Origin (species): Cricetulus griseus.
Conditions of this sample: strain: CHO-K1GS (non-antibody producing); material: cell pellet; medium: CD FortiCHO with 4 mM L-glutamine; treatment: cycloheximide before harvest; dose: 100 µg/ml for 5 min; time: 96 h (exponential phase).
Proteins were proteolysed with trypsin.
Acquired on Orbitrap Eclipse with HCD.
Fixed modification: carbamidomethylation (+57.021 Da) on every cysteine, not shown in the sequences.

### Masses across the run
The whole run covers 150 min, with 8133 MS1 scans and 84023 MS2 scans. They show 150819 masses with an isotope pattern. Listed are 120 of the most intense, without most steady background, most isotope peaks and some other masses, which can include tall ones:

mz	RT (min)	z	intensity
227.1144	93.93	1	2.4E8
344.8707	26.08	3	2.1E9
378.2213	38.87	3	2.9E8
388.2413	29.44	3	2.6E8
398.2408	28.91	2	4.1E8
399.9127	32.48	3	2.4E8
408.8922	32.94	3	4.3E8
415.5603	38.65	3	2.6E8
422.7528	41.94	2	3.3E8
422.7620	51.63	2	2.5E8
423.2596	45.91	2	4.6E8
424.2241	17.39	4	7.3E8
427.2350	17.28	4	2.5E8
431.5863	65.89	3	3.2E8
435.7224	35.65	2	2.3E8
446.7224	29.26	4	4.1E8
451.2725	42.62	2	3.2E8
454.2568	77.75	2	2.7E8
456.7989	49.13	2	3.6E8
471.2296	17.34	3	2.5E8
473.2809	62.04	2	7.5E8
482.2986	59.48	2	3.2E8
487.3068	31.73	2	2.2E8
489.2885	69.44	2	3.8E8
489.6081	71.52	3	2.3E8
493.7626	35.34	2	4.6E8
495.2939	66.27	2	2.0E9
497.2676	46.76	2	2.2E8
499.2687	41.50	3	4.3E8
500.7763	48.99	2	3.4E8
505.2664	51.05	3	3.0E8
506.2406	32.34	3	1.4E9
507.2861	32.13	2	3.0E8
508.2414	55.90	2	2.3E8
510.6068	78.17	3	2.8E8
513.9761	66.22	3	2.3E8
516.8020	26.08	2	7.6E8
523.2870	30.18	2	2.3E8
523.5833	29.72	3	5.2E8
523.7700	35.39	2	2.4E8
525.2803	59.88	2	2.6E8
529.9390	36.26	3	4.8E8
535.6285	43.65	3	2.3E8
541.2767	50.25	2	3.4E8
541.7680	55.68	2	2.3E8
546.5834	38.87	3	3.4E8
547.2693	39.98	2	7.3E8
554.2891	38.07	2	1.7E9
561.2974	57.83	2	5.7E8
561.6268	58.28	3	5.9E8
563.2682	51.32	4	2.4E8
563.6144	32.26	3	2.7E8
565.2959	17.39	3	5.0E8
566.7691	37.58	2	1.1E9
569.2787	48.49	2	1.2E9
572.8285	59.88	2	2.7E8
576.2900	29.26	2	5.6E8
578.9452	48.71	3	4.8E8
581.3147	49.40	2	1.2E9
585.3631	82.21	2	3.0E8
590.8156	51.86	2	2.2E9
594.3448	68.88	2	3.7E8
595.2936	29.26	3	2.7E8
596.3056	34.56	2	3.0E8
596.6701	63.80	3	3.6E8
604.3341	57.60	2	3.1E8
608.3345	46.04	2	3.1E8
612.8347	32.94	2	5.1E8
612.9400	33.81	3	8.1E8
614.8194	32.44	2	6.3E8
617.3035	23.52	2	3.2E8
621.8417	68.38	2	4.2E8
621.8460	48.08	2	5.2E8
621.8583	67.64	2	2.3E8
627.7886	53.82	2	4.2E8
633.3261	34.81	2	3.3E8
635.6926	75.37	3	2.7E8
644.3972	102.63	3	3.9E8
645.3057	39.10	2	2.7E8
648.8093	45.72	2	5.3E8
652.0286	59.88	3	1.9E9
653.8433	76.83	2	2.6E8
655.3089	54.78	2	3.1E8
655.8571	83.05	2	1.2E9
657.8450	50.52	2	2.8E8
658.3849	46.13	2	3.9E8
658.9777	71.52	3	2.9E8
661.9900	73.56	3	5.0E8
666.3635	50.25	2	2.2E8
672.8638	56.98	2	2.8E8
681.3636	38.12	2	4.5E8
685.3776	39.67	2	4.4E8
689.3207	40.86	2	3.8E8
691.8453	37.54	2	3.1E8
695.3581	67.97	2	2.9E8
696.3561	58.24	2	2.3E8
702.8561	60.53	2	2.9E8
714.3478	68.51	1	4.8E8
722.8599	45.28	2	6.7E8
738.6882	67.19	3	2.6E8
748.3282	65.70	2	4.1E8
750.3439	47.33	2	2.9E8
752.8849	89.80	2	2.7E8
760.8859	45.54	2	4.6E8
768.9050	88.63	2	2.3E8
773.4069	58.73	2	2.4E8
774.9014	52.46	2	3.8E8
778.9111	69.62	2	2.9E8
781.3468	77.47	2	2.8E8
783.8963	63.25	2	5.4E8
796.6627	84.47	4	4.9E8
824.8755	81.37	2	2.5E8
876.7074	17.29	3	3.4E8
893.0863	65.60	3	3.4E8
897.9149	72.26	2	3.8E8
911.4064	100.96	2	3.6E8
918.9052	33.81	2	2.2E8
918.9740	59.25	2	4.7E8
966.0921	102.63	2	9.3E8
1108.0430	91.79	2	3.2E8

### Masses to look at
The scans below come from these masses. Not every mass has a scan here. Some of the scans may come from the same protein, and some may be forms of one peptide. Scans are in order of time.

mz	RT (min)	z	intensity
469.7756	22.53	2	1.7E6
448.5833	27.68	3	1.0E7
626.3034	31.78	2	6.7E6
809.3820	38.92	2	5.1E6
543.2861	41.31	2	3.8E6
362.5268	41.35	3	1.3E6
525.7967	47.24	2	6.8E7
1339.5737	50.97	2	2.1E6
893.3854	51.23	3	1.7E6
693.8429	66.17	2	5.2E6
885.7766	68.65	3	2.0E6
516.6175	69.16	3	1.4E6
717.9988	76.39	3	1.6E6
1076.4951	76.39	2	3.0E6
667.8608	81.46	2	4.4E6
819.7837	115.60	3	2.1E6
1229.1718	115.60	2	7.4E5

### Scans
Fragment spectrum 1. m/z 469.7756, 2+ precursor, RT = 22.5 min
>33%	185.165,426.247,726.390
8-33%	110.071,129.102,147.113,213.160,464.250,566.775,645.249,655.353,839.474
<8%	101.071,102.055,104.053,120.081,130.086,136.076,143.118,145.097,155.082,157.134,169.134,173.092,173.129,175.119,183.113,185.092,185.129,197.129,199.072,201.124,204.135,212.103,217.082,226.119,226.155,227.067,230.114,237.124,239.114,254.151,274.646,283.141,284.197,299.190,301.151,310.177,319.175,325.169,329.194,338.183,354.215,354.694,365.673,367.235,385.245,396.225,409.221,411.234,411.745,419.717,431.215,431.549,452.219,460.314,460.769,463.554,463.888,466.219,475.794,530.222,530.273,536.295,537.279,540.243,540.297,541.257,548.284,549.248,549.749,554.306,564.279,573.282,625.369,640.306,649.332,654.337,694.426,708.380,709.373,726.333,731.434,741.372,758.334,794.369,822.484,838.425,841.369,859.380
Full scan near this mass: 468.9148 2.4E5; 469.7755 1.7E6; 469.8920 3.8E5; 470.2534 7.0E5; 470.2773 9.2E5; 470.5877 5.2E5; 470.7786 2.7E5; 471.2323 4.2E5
Peak assignments:
- 101.071: imm(Q)
- 145.097: internal-AT-28
- 155.082: internal-PG
- 157.134: internal-LA-28
- 173.092: internal-AT
- 175.119: y1
- 185.129: internal-LA
- 185.165: a2
- 212.103: internal-TQ-18
- 213.160: b2
- 226.119: internal-QP
- 230.114: internal-TQ
- 283.141: internal-QPG
- 284.197: b3
- 301.151: internal-ATQ
- 319.175: y6-18^2+
- 329.194: y3
- 354.694: y7-18^2+
- 367.235: b4-18
- 385.245: b4
- 409.221: y4-17
- 411.234: y8-18^2+
- 426.247: y4
- 460.769: precursor-18^2+
- 537.279: y5-17
- 554.306: y5
- 655.353: y6
- 708.380: y7-18
- 726.390: y7
- 839.474: y8
What it could be:
1. VLATQPGPR [99%]
Protein: RRP12-like protein (I79_003416, G3GZW7)

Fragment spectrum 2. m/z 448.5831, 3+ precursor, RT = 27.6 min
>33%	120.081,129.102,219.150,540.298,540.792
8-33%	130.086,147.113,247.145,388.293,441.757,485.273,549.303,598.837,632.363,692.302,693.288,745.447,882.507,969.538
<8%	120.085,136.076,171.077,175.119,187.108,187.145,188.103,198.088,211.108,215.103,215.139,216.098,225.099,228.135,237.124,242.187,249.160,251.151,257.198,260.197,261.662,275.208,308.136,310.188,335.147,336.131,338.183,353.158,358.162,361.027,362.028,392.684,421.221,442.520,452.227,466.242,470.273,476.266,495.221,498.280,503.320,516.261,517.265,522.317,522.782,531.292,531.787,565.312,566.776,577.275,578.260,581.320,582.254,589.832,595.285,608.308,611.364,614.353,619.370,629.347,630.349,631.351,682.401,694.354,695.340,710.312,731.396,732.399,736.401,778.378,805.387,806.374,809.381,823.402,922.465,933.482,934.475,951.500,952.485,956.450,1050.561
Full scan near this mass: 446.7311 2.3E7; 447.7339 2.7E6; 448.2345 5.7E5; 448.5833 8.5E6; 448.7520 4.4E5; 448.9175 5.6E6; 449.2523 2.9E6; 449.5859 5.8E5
Peak assignments:
- 120.081: imm(F)
- 129.102: y1-18
- 130.086: y1-17
- 147.113: y1
- 188.103: internal-QS-28
- 198.088: internal-QS-18
- 216.098: internal-QS
- 219.150: a2
- 225.099: internal-SH
- 228.135: internal-VQ
- 242.187: internal-LK
- 247.145: b2
- 251.151: internal-HL
- 257.198: y2-18
- 275.208: y2
- 335.147: internal-QSH-18
- 338.183: internal-SHL
- 353.158: internal-QSH
- 358.162: internal-LED
- 388.293: y3
- 441.757: y7^2+
- 452.227: internal-VQSH
- 466.242: internal-QSHL
- 476.266: y8-18^2+
- 485.273: y8^2+
- 495.221: internal-HLED
- 503.320: y4
- 540.298: y9-18^2+
- 540.792: y9-17^2+
- 549.303: y9^2+
- 589.832: y10-18^2+
- 598.837: y10^2+
- 614.353: y5-18
- 632.363: y5
- 745.447: y6
- 882.507: y7
- 956.450: b8
- 969.538: y8
What it could be:
1. FVQSHLEDLKK [99%]
Protein: RRP12-like protein (I79_003416, G3GZW7)

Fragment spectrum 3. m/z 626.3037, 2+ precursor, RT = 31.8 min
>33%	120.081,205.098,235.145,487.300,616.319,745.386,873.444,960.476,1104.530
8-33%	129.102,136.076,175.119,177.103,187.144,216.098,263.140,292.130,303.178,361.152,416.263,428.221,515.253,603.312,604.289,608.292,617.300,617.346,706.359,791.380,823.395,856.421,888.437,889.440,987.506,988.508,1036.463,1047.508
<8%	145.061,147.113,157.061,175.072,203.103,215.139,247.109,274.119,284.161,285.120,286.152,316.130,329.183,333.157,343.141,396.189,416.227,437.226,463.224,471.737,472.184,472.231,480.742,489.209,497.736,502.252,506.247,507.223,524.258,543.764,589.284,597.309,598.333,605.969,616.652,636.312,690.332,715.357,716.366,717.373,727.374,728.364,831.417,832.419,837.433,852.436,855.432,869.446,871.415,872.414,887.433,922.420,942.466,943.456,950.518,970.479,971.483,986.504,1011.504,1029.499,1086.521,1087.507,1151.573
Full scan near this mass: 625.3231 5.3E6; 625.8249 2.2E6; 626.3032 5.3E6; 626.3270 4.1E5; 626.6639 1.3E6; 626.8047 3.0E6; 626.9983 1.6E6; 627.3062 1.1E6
Peak assignments:
- 120.081: imm(F)
- 145.061: internal-GS
- 157.061: internal-SS-18
- 175.072: internal-SS
- 175.119: y1
- 177.103: a2
- 205.098: b2
- 216.098: internal-SQ
- 274.119: b3-18
- 286.152: y2-17
- 292.130: b3
- 303.178: y2
- 361.152: b4-18
- 416.263: y3
- 428.221: y7-18^2+
- 437.226: y7^2+
- 471.737: y8-18^2+
- 472.231: y8-17^2+
- 480.742: y8^2+
- 487.300: y4
- 489.209: b5-18
- 507.223: b5
- 515.253: y9-18^2+
- 524.258: y9^2+
- 543.764: y10-18^2+
- 598.333: y5-18
- 617.300: precursor-18^2+
- 727.374: y6-18
- 728.364: y6-17
- 745.386: y6
- 855.432: y7-18
- 856.421: y7-17
- 873.444: y7
- 942.466: y8-18
- 943.456: y8-17
- 960.476: y8
- 1029.499: y9-18
- 1047.508: y9
- 1086.521: y10-18
- 1087.507: y10-17
- 1104.530: y10
What it could be:
1. FGSSQEEALQR [99%]
Protein: RRP12-like protein (I79_003416, G3GZW7)
Further peaks fit a co-eluting peptide: TLNMTTSPEEK (2+), giving y1 147.113, b2 215.139, b3 329.183, y4 502.252, y5 589.284, y6 690.332, y7 791.380, y8 922.420, y9 1036.463

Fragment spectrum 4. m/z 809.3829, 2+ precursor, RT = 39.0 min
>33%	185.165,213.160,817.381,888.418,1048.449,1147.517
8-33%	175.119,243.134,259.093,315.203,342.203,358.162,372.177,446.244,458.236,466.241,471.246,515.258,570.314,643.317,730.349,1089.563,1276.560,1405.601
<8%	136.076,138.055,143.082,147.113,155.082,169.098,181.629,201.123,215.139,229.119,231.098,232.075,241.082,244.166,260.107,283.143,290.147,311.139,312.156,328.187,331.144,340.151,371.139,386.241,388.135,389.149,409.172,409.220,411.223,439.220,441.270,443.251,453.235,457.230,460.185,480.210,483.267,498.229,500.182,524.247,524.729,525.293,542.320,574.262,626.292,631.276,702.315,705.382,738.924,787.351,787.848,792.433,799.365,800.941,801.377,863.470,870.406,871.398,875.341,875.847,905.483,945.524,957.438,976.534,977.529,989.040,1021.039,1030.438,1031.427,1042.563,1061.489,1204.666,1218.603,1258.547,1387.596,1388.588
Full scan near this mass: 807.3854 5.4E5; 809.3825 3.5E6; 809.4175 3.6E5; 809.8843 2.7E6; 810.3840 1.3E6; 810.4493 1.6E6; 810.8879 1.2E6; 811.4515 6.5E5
Peak assignments:
- 155.082: internal-GP
- 169.098: internal-PA
- 175.119: y1
- 185.165: a2
- 201.123: internal-EV-28
- 213.160: b2
- 215.139: internal-LE-28
- 229.119: internal-EV
- 231.098: internal-EE-28
- 232.075: internal-CA
- 241.082: internal-EE-18
- 243.134: internal-LE
- 259.093: internal-EE
- 260.107: internal-VC
- 283.143: internal-QGP
- 290.147: y2
- 331.144: internal-VCA
- 340.151: internal-EEV-18
- 342.203: b3
- 358.162: internal-EEV
- 371.139: internal-EVC-18
- 372.177: internal-LEE
- 389.149: internal-EVC
- 443.251: a4
- 453.235: b4-18
- 458.236: y4
- 460.185: internal-EVCA
- 471.246: b4
- 498.229: y5-17
- 515.258: y5
- 524.729: y10^2+
- 542.320: a5
- 570.314: b5
- 574.262: y11^2+
- 626.292: y6-17
- 643.317: y6
- 730.349: b6
- 799.365: y8-18
- 801.377: b7
- 817.381: y8
- 870.406: b8-18
- 871.398: y9-17
- 888.418: b8
- 957.438: b9-18
- 1030.438: y10-18
- 1031.427: y10-17
- 1048.449: y10
- 1147.517: y11
- 1258.547: y12-18
- 1276.560: y12
- 1387.596: y13-18
- 1388.588: y13-17
- 1405.601: y13
What it could be:
1. VLEEVCASSQGPADR [99%]
Protein: RRP12-like protein (I79_003416, G3GZW7)
Further peaks fit a co-eluting peptide: AAEEEPSTSTAVPMAK (2+), giving b2 143.082, y1 147.113, y4 446.244, y9 905.483, y11 1089.563, y12 1218.603

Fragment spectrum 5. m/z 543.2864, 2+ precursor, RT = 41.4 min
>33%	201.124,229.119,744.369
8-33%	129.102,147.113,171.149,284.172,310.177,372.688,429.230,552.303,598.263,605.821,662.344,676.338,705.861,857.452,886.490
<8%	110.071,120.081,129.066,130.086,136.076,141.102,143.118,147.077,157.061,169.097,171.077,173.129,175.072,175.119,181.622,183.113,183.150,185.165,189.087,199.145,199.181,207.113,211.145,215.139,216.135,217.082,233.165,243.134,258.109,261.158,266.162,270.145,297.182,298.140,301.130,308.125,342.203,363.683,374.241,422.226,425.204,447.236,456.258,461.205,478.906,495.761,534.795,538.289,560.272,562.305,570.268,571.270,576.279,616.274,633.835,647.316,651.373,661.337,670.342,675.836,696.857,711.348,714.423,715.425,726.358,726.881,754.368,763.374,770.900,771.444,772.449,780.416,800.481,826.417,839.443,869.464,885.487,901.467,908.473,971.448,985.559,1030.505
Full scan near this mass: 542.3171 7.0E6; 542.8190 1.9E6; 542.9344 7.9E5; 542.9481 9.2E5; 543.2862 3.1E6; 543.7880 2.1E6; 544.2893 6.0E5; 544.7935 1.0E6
Peak assignments:
- 110.071: imm(H)
- 129.102: y1-18
- 130.086: y1-17
- 136.076: imm(Y)
- 141.102: internal-PA-28
- 147.113: y1
- 169.097: internal-PA
- 183.150: internal-LP-28
- 201.124: a2
- 211.145: internal-LP
- 229.119: b2
- 266.162: y2-18
- 284.172: y2
- 298.140: internal-PAE
- 301.130: internal-YH
- 342.203: b3
- 363.683: y6-18^2+
- 372.688: y6^2+
- 429.230: y7^2+
- 447.236: y3
- 461.205: internal-PAEY
- 576.279: y4
- 598.263: internal-PAEYH
- 647.316: y5
- 726.358: y6-18
- 744.369: y6
- 839.443: y7-18
- 857.452: y7
What it could be:
1. DLLPAEYHK [99%]
Protein: RRP12-like protein (I79_003416, G3GZW7)

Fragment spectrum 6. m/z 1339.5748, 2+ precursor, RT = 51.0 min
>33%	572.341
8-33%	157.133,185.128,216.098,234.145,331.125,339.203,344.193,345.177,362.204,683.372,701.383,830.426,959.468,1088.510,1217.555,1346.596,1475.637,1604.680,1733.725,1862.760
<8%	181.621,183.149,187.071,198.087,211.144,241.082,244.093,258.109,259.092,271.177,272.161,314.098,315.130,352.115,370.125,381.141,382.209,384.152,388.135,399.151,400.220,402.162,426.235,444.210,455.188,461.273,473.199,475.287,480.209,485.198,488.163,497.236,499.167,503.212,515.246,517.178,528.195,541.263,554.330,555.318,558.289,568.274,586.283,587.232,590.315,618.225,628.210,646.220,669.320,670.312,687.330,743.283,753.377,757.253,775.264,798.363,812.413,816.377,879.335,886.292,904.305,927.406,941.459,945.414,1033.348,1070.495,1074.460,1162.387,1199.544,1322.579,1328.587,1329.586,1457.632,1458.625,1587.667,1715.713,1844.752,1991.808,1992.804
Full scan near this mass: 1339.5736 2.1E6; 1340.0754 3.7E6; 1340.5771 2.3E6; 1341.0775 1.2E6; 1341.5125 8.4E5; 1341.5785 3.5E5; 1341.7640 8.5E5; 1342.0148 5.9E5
Peak assignments:
- 157.133: a2
- 183.149: internal-PI-28
- 185.128: b2
- 187.071: internal-DA
- 198.087: internal-SQ-18
- 211.144: internal-PI
- 216.098: internal-SQ
- 234.145: y2
- 241.082: internal-EE-18
- 244.093: internal-QD
- 259.092: internal-EE
- 272.161: b3
- 315.130: internal-QDA
- 331.125: internal-SQD
- 339.203: internal-PIQ
- 344.193: y3-18
- 345.177: y3-17
- 362.204: y3
- 370.125: internal-EEE-18
- 382.209: b4-18
- 388.135: internal-EEE
- 400.220: b4
- 402.162: internal-SQDA
- 426.235: internal-PIQS
- 444.210: internal-LSQD
- 475.287: y4
- 497.236: b5-18
- 515.246: b5
- 517.178: internal-EEEE
- 554.330: y5-18
- 555.318: y5-17
- 558.289: a6
- 568.274: b6-18
- 572.341: y5
- 586.283: b6
- 669.320: b7-18
- 683.372: y6-18
- 687.330: b7
- 701.383: y6
- 798.363: b8-18
- 812.413: y7-18
- 816.377: b8
- 830.426: y7
- 927.406: b9-18
- 941.459: y8-18
- 945.414: b9
- 959.468: y8
- 1070.495: y9-18
- 1074.460: b10
- 1088.510: y9
- 1199.544: y10-18
- 1217.555: y10
- 1328.587: y11-18
- 1329.586: y11-18 13C
- 1346.596: y11
- 1457.632: y12-18
- 1458.625: y12-17
- 1475.637: y12
- 1587.667: y13-17
- 1604.680: y13
- 1715.713: y14-18
- 1733.725: y14
- 1844.752: y15-18
- 1862.760: y15
- 1991.808: y16
- 1992.804: y16 13C
What it could be:
1. ALSQDATEEEEEEEEEEEPIQSK [99%]
Protein: RRP12-like protein (I79_003416, G3GZW7)

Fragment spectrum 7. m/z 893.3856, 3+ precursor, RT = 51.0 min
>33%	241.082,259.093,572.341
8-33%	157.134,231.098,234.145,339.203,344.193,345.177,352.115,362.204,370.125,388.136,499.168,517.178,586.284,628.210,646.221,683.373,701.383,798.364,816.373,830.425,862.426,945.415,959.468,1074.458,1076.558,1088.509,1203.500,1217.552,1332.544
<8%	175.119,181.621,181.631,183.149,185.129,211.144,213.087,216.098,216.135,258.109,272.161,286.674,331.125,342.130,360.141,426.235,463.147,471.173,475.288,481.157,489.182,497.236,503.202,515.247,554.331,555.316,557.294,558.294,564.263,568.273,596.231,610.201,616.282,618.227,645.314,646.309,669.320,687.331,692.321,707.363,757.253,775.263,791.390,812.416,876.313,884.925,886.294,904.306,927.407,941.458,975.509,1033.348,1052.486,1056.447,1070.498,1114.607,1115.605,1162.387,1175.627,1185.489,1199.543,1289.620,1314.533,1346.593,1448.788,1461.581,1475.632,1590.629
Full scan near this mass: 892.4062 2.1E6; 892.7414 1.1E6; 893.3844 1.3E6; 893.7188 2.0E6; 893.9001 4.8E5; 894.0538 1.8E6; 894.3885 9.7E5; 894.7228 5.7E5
Same neutral mass as scan 6, in a different charge state and at about the same time. The peaks in common include that scan's y5, y6, y7, y8, y9, y10, y11 and y12.
Peak assignments:
- 157.134: a2
- 183.149: internal-PI-28
- 185.129: b2
- 211.144: internal-PI
- 213.087: internal-TE-18
- 216.098: internal-SQ
- 216.135: y2-18
- 231.098: internal-TE
- 234.145: y2
- 241.082: internal-EE-18
- 259.093: internal-EE
- 272.161: b3
- 286.674: y5^2+
- 331.125: internal-SQD
- 339.203: internal-PIQ
- 342.130: internal-TEE-18
- 344.193: y3-18
- 345.177: y3-17
- 360.141: internal-TEE
- 362.204: y3
- 370.125: internal-EEE-18
- 388.136: internal-EEE
- 426.235: internal-PIQS
- 475.288: y4
- 489.182: internal-TEEE
- 497.236: b5-18
- 515.247: b5
- 517.178: internal-EEEE
- 554.331: y5-18
- 555.316: y5-17
- 568.273: b6-18
- 572.341: y5
- 586.284: b6
- 669.320: b7-18
- 683.373: y6-18
- 687.331: b7
- 701.383: y6
- 798.364: b8-18
- 812.416: y7-18
- 816.373: b8
- 830.425: y7
- 927.407: b9-18
- 941.458: y8-18
- 945.415: b9
- 959.468: y8
- 1056.447: b10-18
- 1070.498: y9-18
- 1074.458: b10
- 1088.509: y9
- 1185.489: b11-18
- 1199.543: y10-18
- 1203.500: b11
- 1217.552: y10
- 1314.533: b12-18
- 1332.544: b12
- 1346.593: y11
- 1461.581: b13
- 1475.632: y12
- 1590.629: b14
What it could be:
1. ALSQDATEEEEEEEEEEEPIQSK [99%]
Protein: RRP12-like protein (I79_003416, G3GZW7)

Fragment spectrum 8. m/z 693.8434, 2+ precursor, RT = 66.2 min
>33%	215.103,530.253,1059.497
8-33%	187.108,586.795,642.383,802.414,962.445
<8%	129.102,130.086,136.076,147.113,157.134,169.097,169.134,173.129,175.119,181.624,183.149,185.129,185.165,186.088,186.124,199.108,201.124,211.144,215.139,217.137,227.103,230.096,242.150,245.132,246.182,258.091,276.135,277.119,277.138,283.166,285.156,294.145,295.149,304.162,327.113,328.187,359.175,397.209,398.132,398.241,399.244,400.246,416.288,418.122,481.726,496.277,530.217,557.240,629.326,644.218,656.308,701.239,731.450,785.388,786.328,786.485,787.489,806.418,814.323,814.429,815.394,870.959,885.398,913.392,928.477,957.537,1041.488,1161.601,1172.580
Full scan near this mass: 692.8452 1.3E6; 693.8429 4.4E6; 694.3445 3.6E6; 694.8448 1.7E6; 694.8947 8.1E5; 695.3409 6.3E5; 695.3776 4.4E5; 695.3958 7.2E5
Peak assignments:
- 129.102: y1-18
- 130.086: y1-17
- 147.113: y1
- 183.149: internal-LP-28
- 187.108: a2
- 199.108: internal-PE-28
- 211.144: internal-LP
- 215.103: b2
- 227.103: internal-PE
- 230.096: internal-PC-28
- 246.182: y2
- 258.091: internal-PC
- 328.187: b3
- 397.209: internal-PEGL
- 416.288: y4
- 418.122: internal-PCC
- 481.726: y8^2+
- 496.277: internal-PEGLV
- 530.253: y9^2+
- 586.795: y10^2+
- 642.383: y6
- 644.218: internal-PCCPE
- 701.239: internal-PCCPEG
- 785.388: y7-17
- 802.414: y7
- 962.445: y8
- 1041.488: y9-18
- 1059.497: y9
- 1172.580: y10
What it could be:
1. DVLPCCPEGLVK [99%]
Protein: RRP12-like protein (I79_003416, G3GZW7)

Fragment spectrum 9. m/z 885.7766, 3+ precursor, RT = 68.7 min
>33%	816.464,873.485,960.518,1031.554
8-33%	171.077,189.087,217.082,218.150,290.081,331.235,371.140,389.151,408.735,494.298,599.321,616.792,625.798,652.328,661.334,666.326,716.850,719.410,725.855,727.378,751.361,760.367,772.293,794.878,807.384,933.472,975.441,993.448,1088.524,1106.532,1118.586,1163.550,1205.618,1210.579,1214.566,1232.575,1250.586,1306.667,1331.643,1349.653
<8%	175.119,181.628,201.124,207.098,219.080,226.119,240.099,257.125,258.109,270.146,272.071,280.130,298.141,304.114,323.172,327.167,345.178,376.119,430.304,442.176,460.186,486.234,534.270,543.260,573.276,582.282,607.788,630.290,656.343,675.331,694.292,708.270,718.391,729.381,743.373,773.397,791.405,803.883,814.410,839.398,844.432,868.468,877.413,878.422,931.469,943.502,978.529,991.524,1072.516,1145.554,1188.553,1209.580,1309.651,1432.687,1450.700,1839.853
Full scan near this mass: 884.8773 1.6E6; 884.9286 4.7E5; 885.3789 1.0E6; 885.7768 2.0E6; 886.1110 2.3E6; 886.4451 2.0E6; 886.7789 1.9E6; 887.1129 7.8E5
Peak assignments:
- 171.077: internal-TS-18
- 189.087: internal-TS
- 201.124: y2-17
- 218.150: y2
- 226.119: internal-PQ
- 272.071: b2-18
- 290.081: b2
- 323.172: internal-PPQ
- 331.235: y3
- 345.178: internal-GSVT
- 371.140: b3-18
- 389.151: b3
- 408.735: y7^2+
- 442.176: b4-18
- 460.186: b4
- 486.234: internal-PPQY
- 494.298: y4
- 534.270: internal-PHIAD
- 573.276: b11-18^2+
- 582.282: b11^2+
- 599.321: internal-PPQYI
- 616.792: b12-18^2+
- 625.798: b12^2+
- 666.326: b13-18^2+
- 675.331: b13^2+
- 694.292: b6
- 716.850: b14-18^2+
- 719.410: y6
- 725.855: b14^2+
- 760.367: b15-18^2+
- 803.883: b16-18^2+
- 807.384: b7
- 816.464: y7
- 839.398: b17-18^2+
- 873.485: y8
- 878.422: b8
- 960.518: y9
- 975.441: b9-18
- 993.448: b9
- 1031.554: y10
- 1072.516: b22-18^2+
- 1088.524: b10-18
- 1106.532: b10
- 1118.586: y11
- 1145.554: b11-18
- 1163.550: b11
- 1205.618: y12
- 1210.579: b24-18^2+
- 1232.575: b12-18
- 1250.586: b12
- 1306.667: y13
- 1331.643: b13-18
- 1349.653: b13
- 1432.687: b14-18
- 1450.700: b14
- 1839.853: b19
What it could be:
1. ECVAPHIADIGSVTSSASGPPQYIAK [99%]
Protein: RRP12-like protein (I79_003416, G3GZW7)

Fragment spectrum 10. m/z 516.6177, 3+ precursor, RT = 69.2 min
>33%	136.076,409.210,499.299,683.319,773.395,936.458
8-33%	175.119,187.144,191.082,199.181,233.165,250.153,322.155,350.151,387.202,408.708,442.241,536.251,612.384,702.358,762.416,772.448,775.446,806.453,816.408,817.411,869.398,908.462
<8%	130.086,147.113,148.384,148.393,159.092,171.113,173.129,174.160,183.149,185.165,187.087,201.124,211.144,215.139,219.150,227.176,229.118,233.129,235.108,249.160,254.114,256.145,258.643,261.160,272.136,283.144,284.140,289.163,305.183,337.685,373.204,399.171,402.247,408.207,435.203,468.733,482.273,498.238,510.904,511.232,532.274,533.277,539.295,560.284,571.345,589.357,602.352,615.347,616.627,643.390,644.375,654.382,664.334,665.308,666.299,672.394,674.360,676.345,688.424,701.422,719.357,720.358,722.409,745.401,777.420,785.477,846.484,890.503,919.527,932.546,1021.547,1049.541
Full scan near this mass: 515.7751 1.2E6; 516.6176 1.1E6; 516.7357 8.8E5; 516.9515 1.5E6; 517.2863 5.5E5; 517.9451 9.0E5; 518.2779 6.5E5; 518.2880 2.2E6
Peak assignments:
- 136.076: imm(Y)
- 175.119: y1
- 183.149: internal-IP-28
- 201.124: internal-LD-28
- 211.144: internal-IP
- 229.118: internal-LD
- 235.108: internal-YA
- 250.153: y4^2+
- 272.136: y2-17
- 289.163: y2
- 387.202: b7^2+
- 402.247: y3
- 442.241: b4
- 468.733: b8^2+
- 482.273: y4-17
- 499.299: y4
- 539.295: b5
- 612.384: y5
- 674.360: a6
- 702.358: b6
- 745.401: a7
- 773.395: b7
- 775.446: y6
- 846.484: y7
- 908.462: a8
- 936.458: b8
- 1021.547: a9
- 1049.541: b9
What it could be:
1. GRLDPYAYIPLNR [99%]
Protein: RRP12-like protein (I79_003416, G3GZW7)
Further peaks fit a co-eluting peptide: YWFTMER (2+), giving b2 350.151, y3 435.203, y4 536.251, y5 683.319, y6 869.398

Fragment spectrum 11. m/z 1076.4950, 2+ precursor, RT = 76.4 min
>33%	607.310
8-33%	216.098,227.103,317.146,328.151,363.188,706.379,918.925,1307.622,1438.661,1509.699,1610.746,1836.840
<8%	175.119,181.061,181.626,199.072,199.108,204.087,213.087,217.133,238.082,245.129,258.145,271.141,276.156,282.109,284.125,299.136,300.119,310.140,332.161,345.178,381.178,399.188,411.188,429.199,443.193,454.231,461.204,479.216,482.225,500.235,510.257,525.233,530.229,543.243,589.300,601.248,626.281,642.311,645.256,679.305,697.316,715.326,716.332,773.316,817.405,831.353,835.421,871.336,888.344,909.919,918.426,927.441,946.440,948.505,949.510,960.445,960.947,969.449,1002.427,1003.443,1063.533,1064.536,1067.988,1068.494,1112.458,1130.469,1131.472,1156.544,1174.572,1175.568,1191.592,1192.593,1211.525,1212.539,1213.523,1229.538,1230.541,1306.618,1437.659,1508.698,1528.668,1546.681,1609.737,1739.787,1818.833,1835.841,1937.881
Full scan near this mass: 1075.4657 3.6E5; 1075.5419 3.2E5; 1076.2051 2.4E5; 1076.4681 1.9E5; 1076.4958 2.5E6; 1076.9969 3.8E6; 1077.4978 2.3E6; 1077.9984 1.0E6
Peak assignments:
- 199.072: b2-17
- 199.108: internal-TP
- 216.098: b2
- 217.133: internal-PF-28
- 227.103: internal-PE
- 245.129: internal-PF
- 258.145: y2-18
- 276.156: y2
- 299.136: b3-18
- 300.119: b3-17
- 310.140: internal-TPE-18
- 317.146: b3
- 328.151: internal-TPE
- 332.161: internal-PFS
- 345.178: y3-18
- 363.188: y3
- 399.188: internal-PETA
- 429.199: internal-TPET
- 461.204: internal-PFSE
- 510.257: y4
- 525.233: b5-18
- 530.229: internal-PETAM
- 543.243: b5
- 589.300: y5-18
- 607.310: y5
- 626.281: b6-18
- 645.256: internal-PETAMD
- 697.316: b7-18
- 706.379: y6
- 715.326: b7
- 817.405: y7-18
- 835.421: y7
- 909.919: y16-17^2+
- 918.426: y16^2+
- 948.505: y8
- 949.510: y8 13C
- 1063.533: y9
- 1067.988: precursor-17^2+
- 1068.494: precursor-17^2+ 13C
- 1174.572: y10-17
- 1175.568: y10-17 13C
- 1191.592: y10
- 1192.593: y10 13C
- 1306.618: y11
- 1437.659: y12
- 1508.698: y13
- 1609.737: y14
- 1835.841: y16
What it could be:
1. SQTPETAMDQDLEVPFSEK [99%]
Protein: RRP12-like protein (I79_003416, G3GZW7)

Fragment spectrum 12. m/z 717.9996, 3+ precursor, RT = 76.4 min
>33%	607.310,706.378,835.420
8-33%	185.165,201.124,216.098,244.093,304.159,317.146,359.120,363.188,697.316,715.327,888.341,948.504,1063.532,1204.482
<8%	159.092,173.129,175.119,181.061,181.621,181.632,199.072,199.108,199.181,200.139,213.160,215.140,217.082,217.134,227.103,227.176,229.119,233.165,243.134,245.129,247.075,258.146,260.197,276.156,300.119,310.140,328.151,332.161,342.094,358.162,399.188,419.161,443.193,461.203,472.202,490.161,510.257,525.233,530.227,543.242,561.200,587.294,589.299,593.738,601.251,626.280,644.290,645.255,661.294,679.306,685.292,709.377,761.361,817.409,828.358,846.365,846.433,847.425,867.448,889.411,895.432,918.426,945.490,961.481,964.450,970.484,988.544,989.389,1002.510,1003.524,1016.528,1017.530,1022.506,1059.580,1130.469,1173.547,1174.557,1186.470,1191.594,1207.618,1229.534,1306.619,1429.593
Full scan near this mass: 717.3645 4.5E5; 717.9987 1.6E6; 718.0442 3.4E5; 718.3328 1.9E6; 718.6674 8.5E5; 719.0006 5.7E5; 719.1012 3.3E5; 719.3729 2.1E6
The same neutral mass as scan 11, in a different charge state and at about the same time. Recurring here: that scan's y5, y6, y7, y8, y9, y10, y11 and y16^2+.
Peak assignments:
- 199.072: b2-17
- 199.108: internal-TP
- 201.124: internal-DL-28
- 215.140: internal-LE-28
- 216.098: b2
- 217.082: internal-SE
- 217.134: internal-PF-28
- 227.103: internal-PE
- 229.119: internal-DL
- 243.134: internal-LE
- 244.093: internal-DQ
- 245.129: internal-PF
- 247.075: internal-MD
- 258.146: y2-18
- 276.156: y2
- 300.119: b3-17
- 304.159: y5^2+
- 310.140: internal-TPE-18
- 317.146: b3
- 328.151: internal-TPE
- 332.161: internal-PFS
- 358.162: internal-DLE
- 359.120: internal-DQD
- 363.188: y3
- 399.188: internal-PETA
- 419.161: internal-TAMD
- 461.203: internal-PFSE
- 472.202: internal-DQDL
- 490.161: internal-MDQD
- 510.257: y4
- 525.233: b5-18
- 530.227: internal-PETAM
- 543.242: b5
- 587.294: y10-18^2+
- 589.299: y5-18
- 607.310: y5
- 626.280: b6-18
- 644.290: b6
- 645.255: internal-PETAMD
- 697.316: b7-18
- 706.378: y6
- 715.327: b7
- 817.409: y7-18
- 828.358: b8-18
- 835.420: y7
- 846.365: b8
- 918.426: y16^2+
- 948.504: y8
- 1063.532: y9
- 1174.557: y10-17
- 1186.470: b11-18
- 1191.594: y10
- 1204.482: b11
- 1306.619: y11
- 1429.593: b13-17
What it could be:
1. SQTPETAMDQDLEVPFSEK [99%]
Protein: RRP12-like protein (I79_003416, G3GZW7)

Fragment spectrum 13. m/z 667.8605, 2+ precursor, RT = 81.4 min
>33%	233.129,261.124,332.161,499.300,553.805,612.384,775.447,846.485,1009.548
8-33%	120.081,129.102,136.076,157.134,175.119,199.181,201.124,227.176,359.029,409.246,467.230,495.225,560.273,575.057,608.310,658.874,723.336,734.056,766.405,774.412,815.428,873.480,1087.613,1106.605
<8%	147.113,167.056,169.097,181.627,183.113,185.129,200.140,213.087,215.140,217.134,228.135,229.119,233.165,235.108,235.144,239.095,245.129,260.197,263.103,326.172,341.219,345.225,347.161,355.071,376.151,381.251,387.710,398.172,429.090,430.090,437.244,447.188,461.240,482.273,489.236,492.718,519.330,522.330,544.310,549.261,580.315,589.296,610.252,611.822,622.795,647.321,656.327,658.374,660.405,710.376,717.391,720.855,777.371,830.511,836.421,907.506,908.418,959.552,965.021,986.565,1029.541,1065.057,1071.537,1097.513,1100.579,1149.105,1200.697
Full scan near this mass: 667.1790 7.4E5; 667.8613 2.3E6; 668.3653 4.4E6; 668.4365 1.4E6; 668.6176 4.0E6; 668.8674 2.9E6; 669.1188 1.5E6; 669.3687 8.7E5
Against scan 10, this peptide measures about 213.12 Da lighter. The peaks in common include that scan's y1, y4, y5, y6 and y7. Moved by the same mass: scan 10's b4 to 229.119 (b2 here), b5 to 326.172 (b3 here), b6 to 489.236 (b4 here), b7 to 560.273 (b5 here), b8 to 723.336 (b6 here).
Peak assignments:
- 136.076: imm(Y)
- 175.119: y1
- 200.140: internal-LN-28
- 201.124: a2
- 213.087: internal-DP
- 228.135: internal-LN
- 229.119: b2
- 233.129: internal-PY-28
- 235.108: internal-YA
- 261.124: internal-PY
- 326.172: b3
- 332.161: internal-PYA
- 376.151: internal-DPY
- 398.172: internal-YAY
- 447.188: internal-DPYA
- 461.240: a4
- 482.273: y4-17
- 489.236: b4
- 495.225: internal-PYAY
- 499.300: y4
- 553.805: y9^2+
- 560.273: b5
- 608.310: internal-PYAYI
- 612.384: y5
- 723.336: b6
- 775.447: y6
- 836.421: b7
- 846.485: y7
- 1009.548: y8
- 1106.605: y9
What it could be:
1. LDPYAYIPLNR [99%]
Protein: RRP12-like protein (I79_003416, G3GZW7)
Further peaks fit a co-eluting peptide: IIFPAAEDKEQDLITIVGKEDAVR (4+), giving b2 227.176, y3 345.225, y5 589.296, y6 717.391, y7 774.412, y8 873.480, y9 986.565, y10 1087.613, y11 1200.697

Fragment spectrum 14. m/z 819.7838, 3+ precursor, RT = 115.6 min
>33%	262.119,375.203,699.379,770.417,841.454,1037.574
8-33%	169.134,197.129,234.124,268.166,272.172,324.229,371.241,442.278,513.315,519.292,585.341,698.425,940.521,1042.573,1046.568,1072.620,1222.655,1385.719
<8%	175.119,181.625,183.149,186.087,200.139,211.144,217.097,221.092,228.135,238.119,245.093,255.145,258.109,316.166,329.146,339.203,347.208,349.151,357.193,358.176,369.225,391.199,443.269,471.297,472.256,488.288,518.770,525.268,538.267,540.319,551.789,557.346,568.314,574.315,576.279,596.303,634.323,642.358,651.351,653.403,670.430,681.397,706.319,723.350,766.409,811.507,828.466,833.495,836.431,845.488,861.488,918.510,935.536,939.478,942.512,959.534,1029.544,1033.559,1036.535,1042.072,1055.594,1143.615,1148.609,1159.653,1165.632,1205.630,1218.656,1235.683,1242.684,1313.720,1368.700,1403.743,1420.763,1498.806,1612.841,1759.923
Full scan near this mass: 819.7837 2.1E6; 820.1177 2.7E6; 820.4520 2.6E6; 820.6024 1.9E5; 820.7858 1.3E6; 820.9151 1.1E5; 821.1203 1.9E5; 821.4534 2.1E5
Peak assignments:
- 169.134: internal-PV-28
- 175.119: y1
- 183.149: internal-LP-28
- 186.087: internal-GQ
- 197.129: internal-PV
- 200.139: internal-NL-28
- 211.144: internal-LP
- 221.092: internal-YG
- 228.135: internal-NL
- 234.124: a2
- 245.093: b2-17
- 255.145: y2-17
- 258.109: internal-AGE
- 262.119: b2
- 268.166: internal-PVA
- 272.172: y2
- 324.229: internal-LPI
- 329.146: internal-AAGE
- 339.203: internal-PVAA
- 347.208: a3
- 349.151: internal-YGQ
- 357.193: b3-18
- 358.176: b3-17
- 371.241: y3
- 375.203: b3
- 391.199: internal-NLY
- 442.278: y4
- 471.297: internal-FLPI
- 472.256: b4
- 488.288: internal-ILFN
- 513.315: y5
- 519.292: y11^2+
- 525.268: internal-PVAAGE
- 538.267: internal-FNLY
- 557.346: a5
- 568.314: b5-17
- 574.315: y12-18^2+
- 585.341: b5
- 642.358: y6
- 670.430: a6
- 681.397: b6-17
- 698.425: b6
- 699.379: y7
- 770.417: y8
- 828.466: b7-17
- 841.454: y9
- 845.488: b7
- 940.521: y10
- 942.512: b8-17
- 959.534: b8
- 1033.559: y20-17^2+
- 1037.574: y11
- 1042.072: y20^2+
- 1042.573: y20^2+ 13C
- 1055.594: b9-17
- 1072.620: b9
- 1148.609: y12-17
- 1165.632: y12
- 1205.630: y13-17
- 1218.656: b10-17
- 1222.655: y13
- 1235.683: b10
- 1368.700: y14-17
- 1385.719: y14
- 1403.743: b12-17
- 1420.763: b12
- 1498.806: y15
- 1612.841: y16
- 1759.923: y17
What it could be:
1. NFLPILFNLYGQPVAAGEAAVPR [99%]
Protein: RRP12-like protein (I79_003416, G3GZW7)

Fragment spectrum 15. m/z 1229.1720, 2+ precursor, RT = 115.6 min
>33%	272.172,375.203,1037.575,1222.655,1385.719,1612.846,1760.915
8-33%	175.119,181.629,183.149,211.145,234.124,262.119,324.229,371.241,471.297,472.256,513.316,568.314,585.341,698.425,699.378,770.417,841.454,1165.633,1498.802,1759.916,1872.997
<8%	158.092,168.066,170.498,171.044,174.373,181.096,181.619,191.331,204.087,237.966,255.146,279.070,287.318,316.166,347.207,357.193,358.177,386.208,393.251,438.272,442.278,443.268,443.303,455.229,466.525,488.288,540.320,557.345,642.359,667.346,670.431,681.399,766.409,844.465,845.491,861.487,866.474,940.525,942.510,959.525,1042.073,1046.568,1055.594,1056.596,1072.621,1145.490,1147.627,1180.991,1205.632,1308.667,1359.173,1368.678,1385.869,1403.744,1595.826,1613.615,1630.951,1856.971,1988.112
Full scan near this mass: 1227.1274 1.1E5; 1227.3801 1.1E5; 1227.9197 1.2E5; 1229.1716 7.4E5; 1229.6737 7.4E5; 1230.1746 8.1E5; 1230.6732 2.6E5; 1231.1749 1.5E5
Same neutral mass as scan 14, at another charge and at about the same time. Recurring here: that scan's y11, y12, y13, y14, y15, y16, y17 and y20^2+.
Peak assignments:
- 158.092: y1-17
- 175.119: y1
- 183.149: internal-LP-28
- 211.145: internal-LP
- 234.124: a2
- 255.146: y2-17
- 262.119: b2
- 272.172: y2
- 324.229: internal-LPI
- 347.207: a3
- 357.193: b3-18
- 358.177: b3-17
- 371.241: y3
- 375.203: b3
- 442.278: y4
- 455.229: b4-17
- 471.297: internal-FLPI
- 472.256: b4
- 488.288: internal-ILFN
- 513.316: y5
- 557.345: a5
- 568.314: b5-17
- 585.341: b5
- 642.359: y6
- 670.431: a6
- 681.399: b6-17
- 698.425: b6
- 699.378: y7
- 770.417: y8
- 841.454: y9
- 845.491: b7
- 940.525: y10
- 942.510: b8-17
- 1037.575: y11
- 1042.073: y20^2+
- 1055.594: b9-17
- 1056.596: b9-17 13C
- 1072.621: b9
- 1147.627: y12-18
- 1165.633: y12
- 1205.632: y13-17
- 1222.655: y13
- 1385.719: y14
- 1403.744: b12-17
- 1498.802: y15
- 1595.826: y16-17
- 1612.846: y16
- 1759.916: y17
- 1760.915: y17 13C
- 1872.997: y18
What it could be:
1. NFLPILFNLYGQPVAAGEAAVPR [99%]
Protein: RRP12-like protein (I79_003416, G3GZW7)

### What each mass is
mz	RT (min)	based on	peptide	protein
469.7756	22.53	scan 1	VLATQPGPR	RRP12-like protein (G3GZW7)
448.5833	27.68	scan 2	FVQSHLEDLKK	RRP12-like protein (G3GZW7)
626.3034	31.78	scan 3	FGSSQEEALQR	RRP12-like protein (G3GZW7)
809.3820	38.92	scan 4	VLEEVCASSQGPADR	RRP12-like protein (G3GZW7)
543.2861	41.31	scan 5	DLLPAEYHK	RRP12-like protein (G3GZW7)
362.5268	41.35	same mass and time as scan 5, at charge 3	DLLPAEYHK	RRP12-like protein (G3GZW7)
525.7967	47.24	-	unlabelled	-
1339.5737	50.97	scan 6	ALSQDATEEEEEEEEEEEPIQSK	RRP12-like protein (G3GZW7)
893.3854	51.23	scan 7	ALSQDATEEEEEEEEEEEPIQSK	RRP12-like protein (G3GZW7)
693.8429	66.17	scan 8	DVLPCCPEGLVK	RRP12-like protein (G3GZW7)
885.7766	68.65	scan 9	ECVAPHIADIGSVTSSASGPPQYIAK	RRP12-like protein (G3GZW7)
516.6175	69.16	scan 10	GRLDPYAYIPLNR	RRP12-like protein (G3GZW7)
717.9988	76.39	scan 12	SQTPETAMDQDLEVPFSEK	RRP12-like protein (G3GZW7)
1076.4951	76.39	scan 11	SQTPETAMDQDLEVPFSEK	RRP12-like protein (G3GZW7)
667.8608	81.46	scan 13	LDPYAYIPLNR	RRP12-like protein (G3GZW7)
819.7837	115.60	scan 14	NFLPILFNLYGQPVAAGEAAVPR	RRP12-like protein (G3GZW7)
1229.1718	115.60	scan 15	NFLPILFNLYGQPVAAGEAAVPR	RRP12-like protein (G3GZW7)

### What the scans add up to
- Scans 1, 2, 3, 4, 5, 6, 7, 8, 9, 10, 11, 12, 13, 14 and 15: 12 peptides of RRP12-like protein (I79_003416, G3GZW7). These scans cover residues 169-187, 411-422, 543-568, 786-808, 892-917, 989-999, 1120-1128, 1145-1167, 1225-1233 and 1339-1351 of its 1390 residues.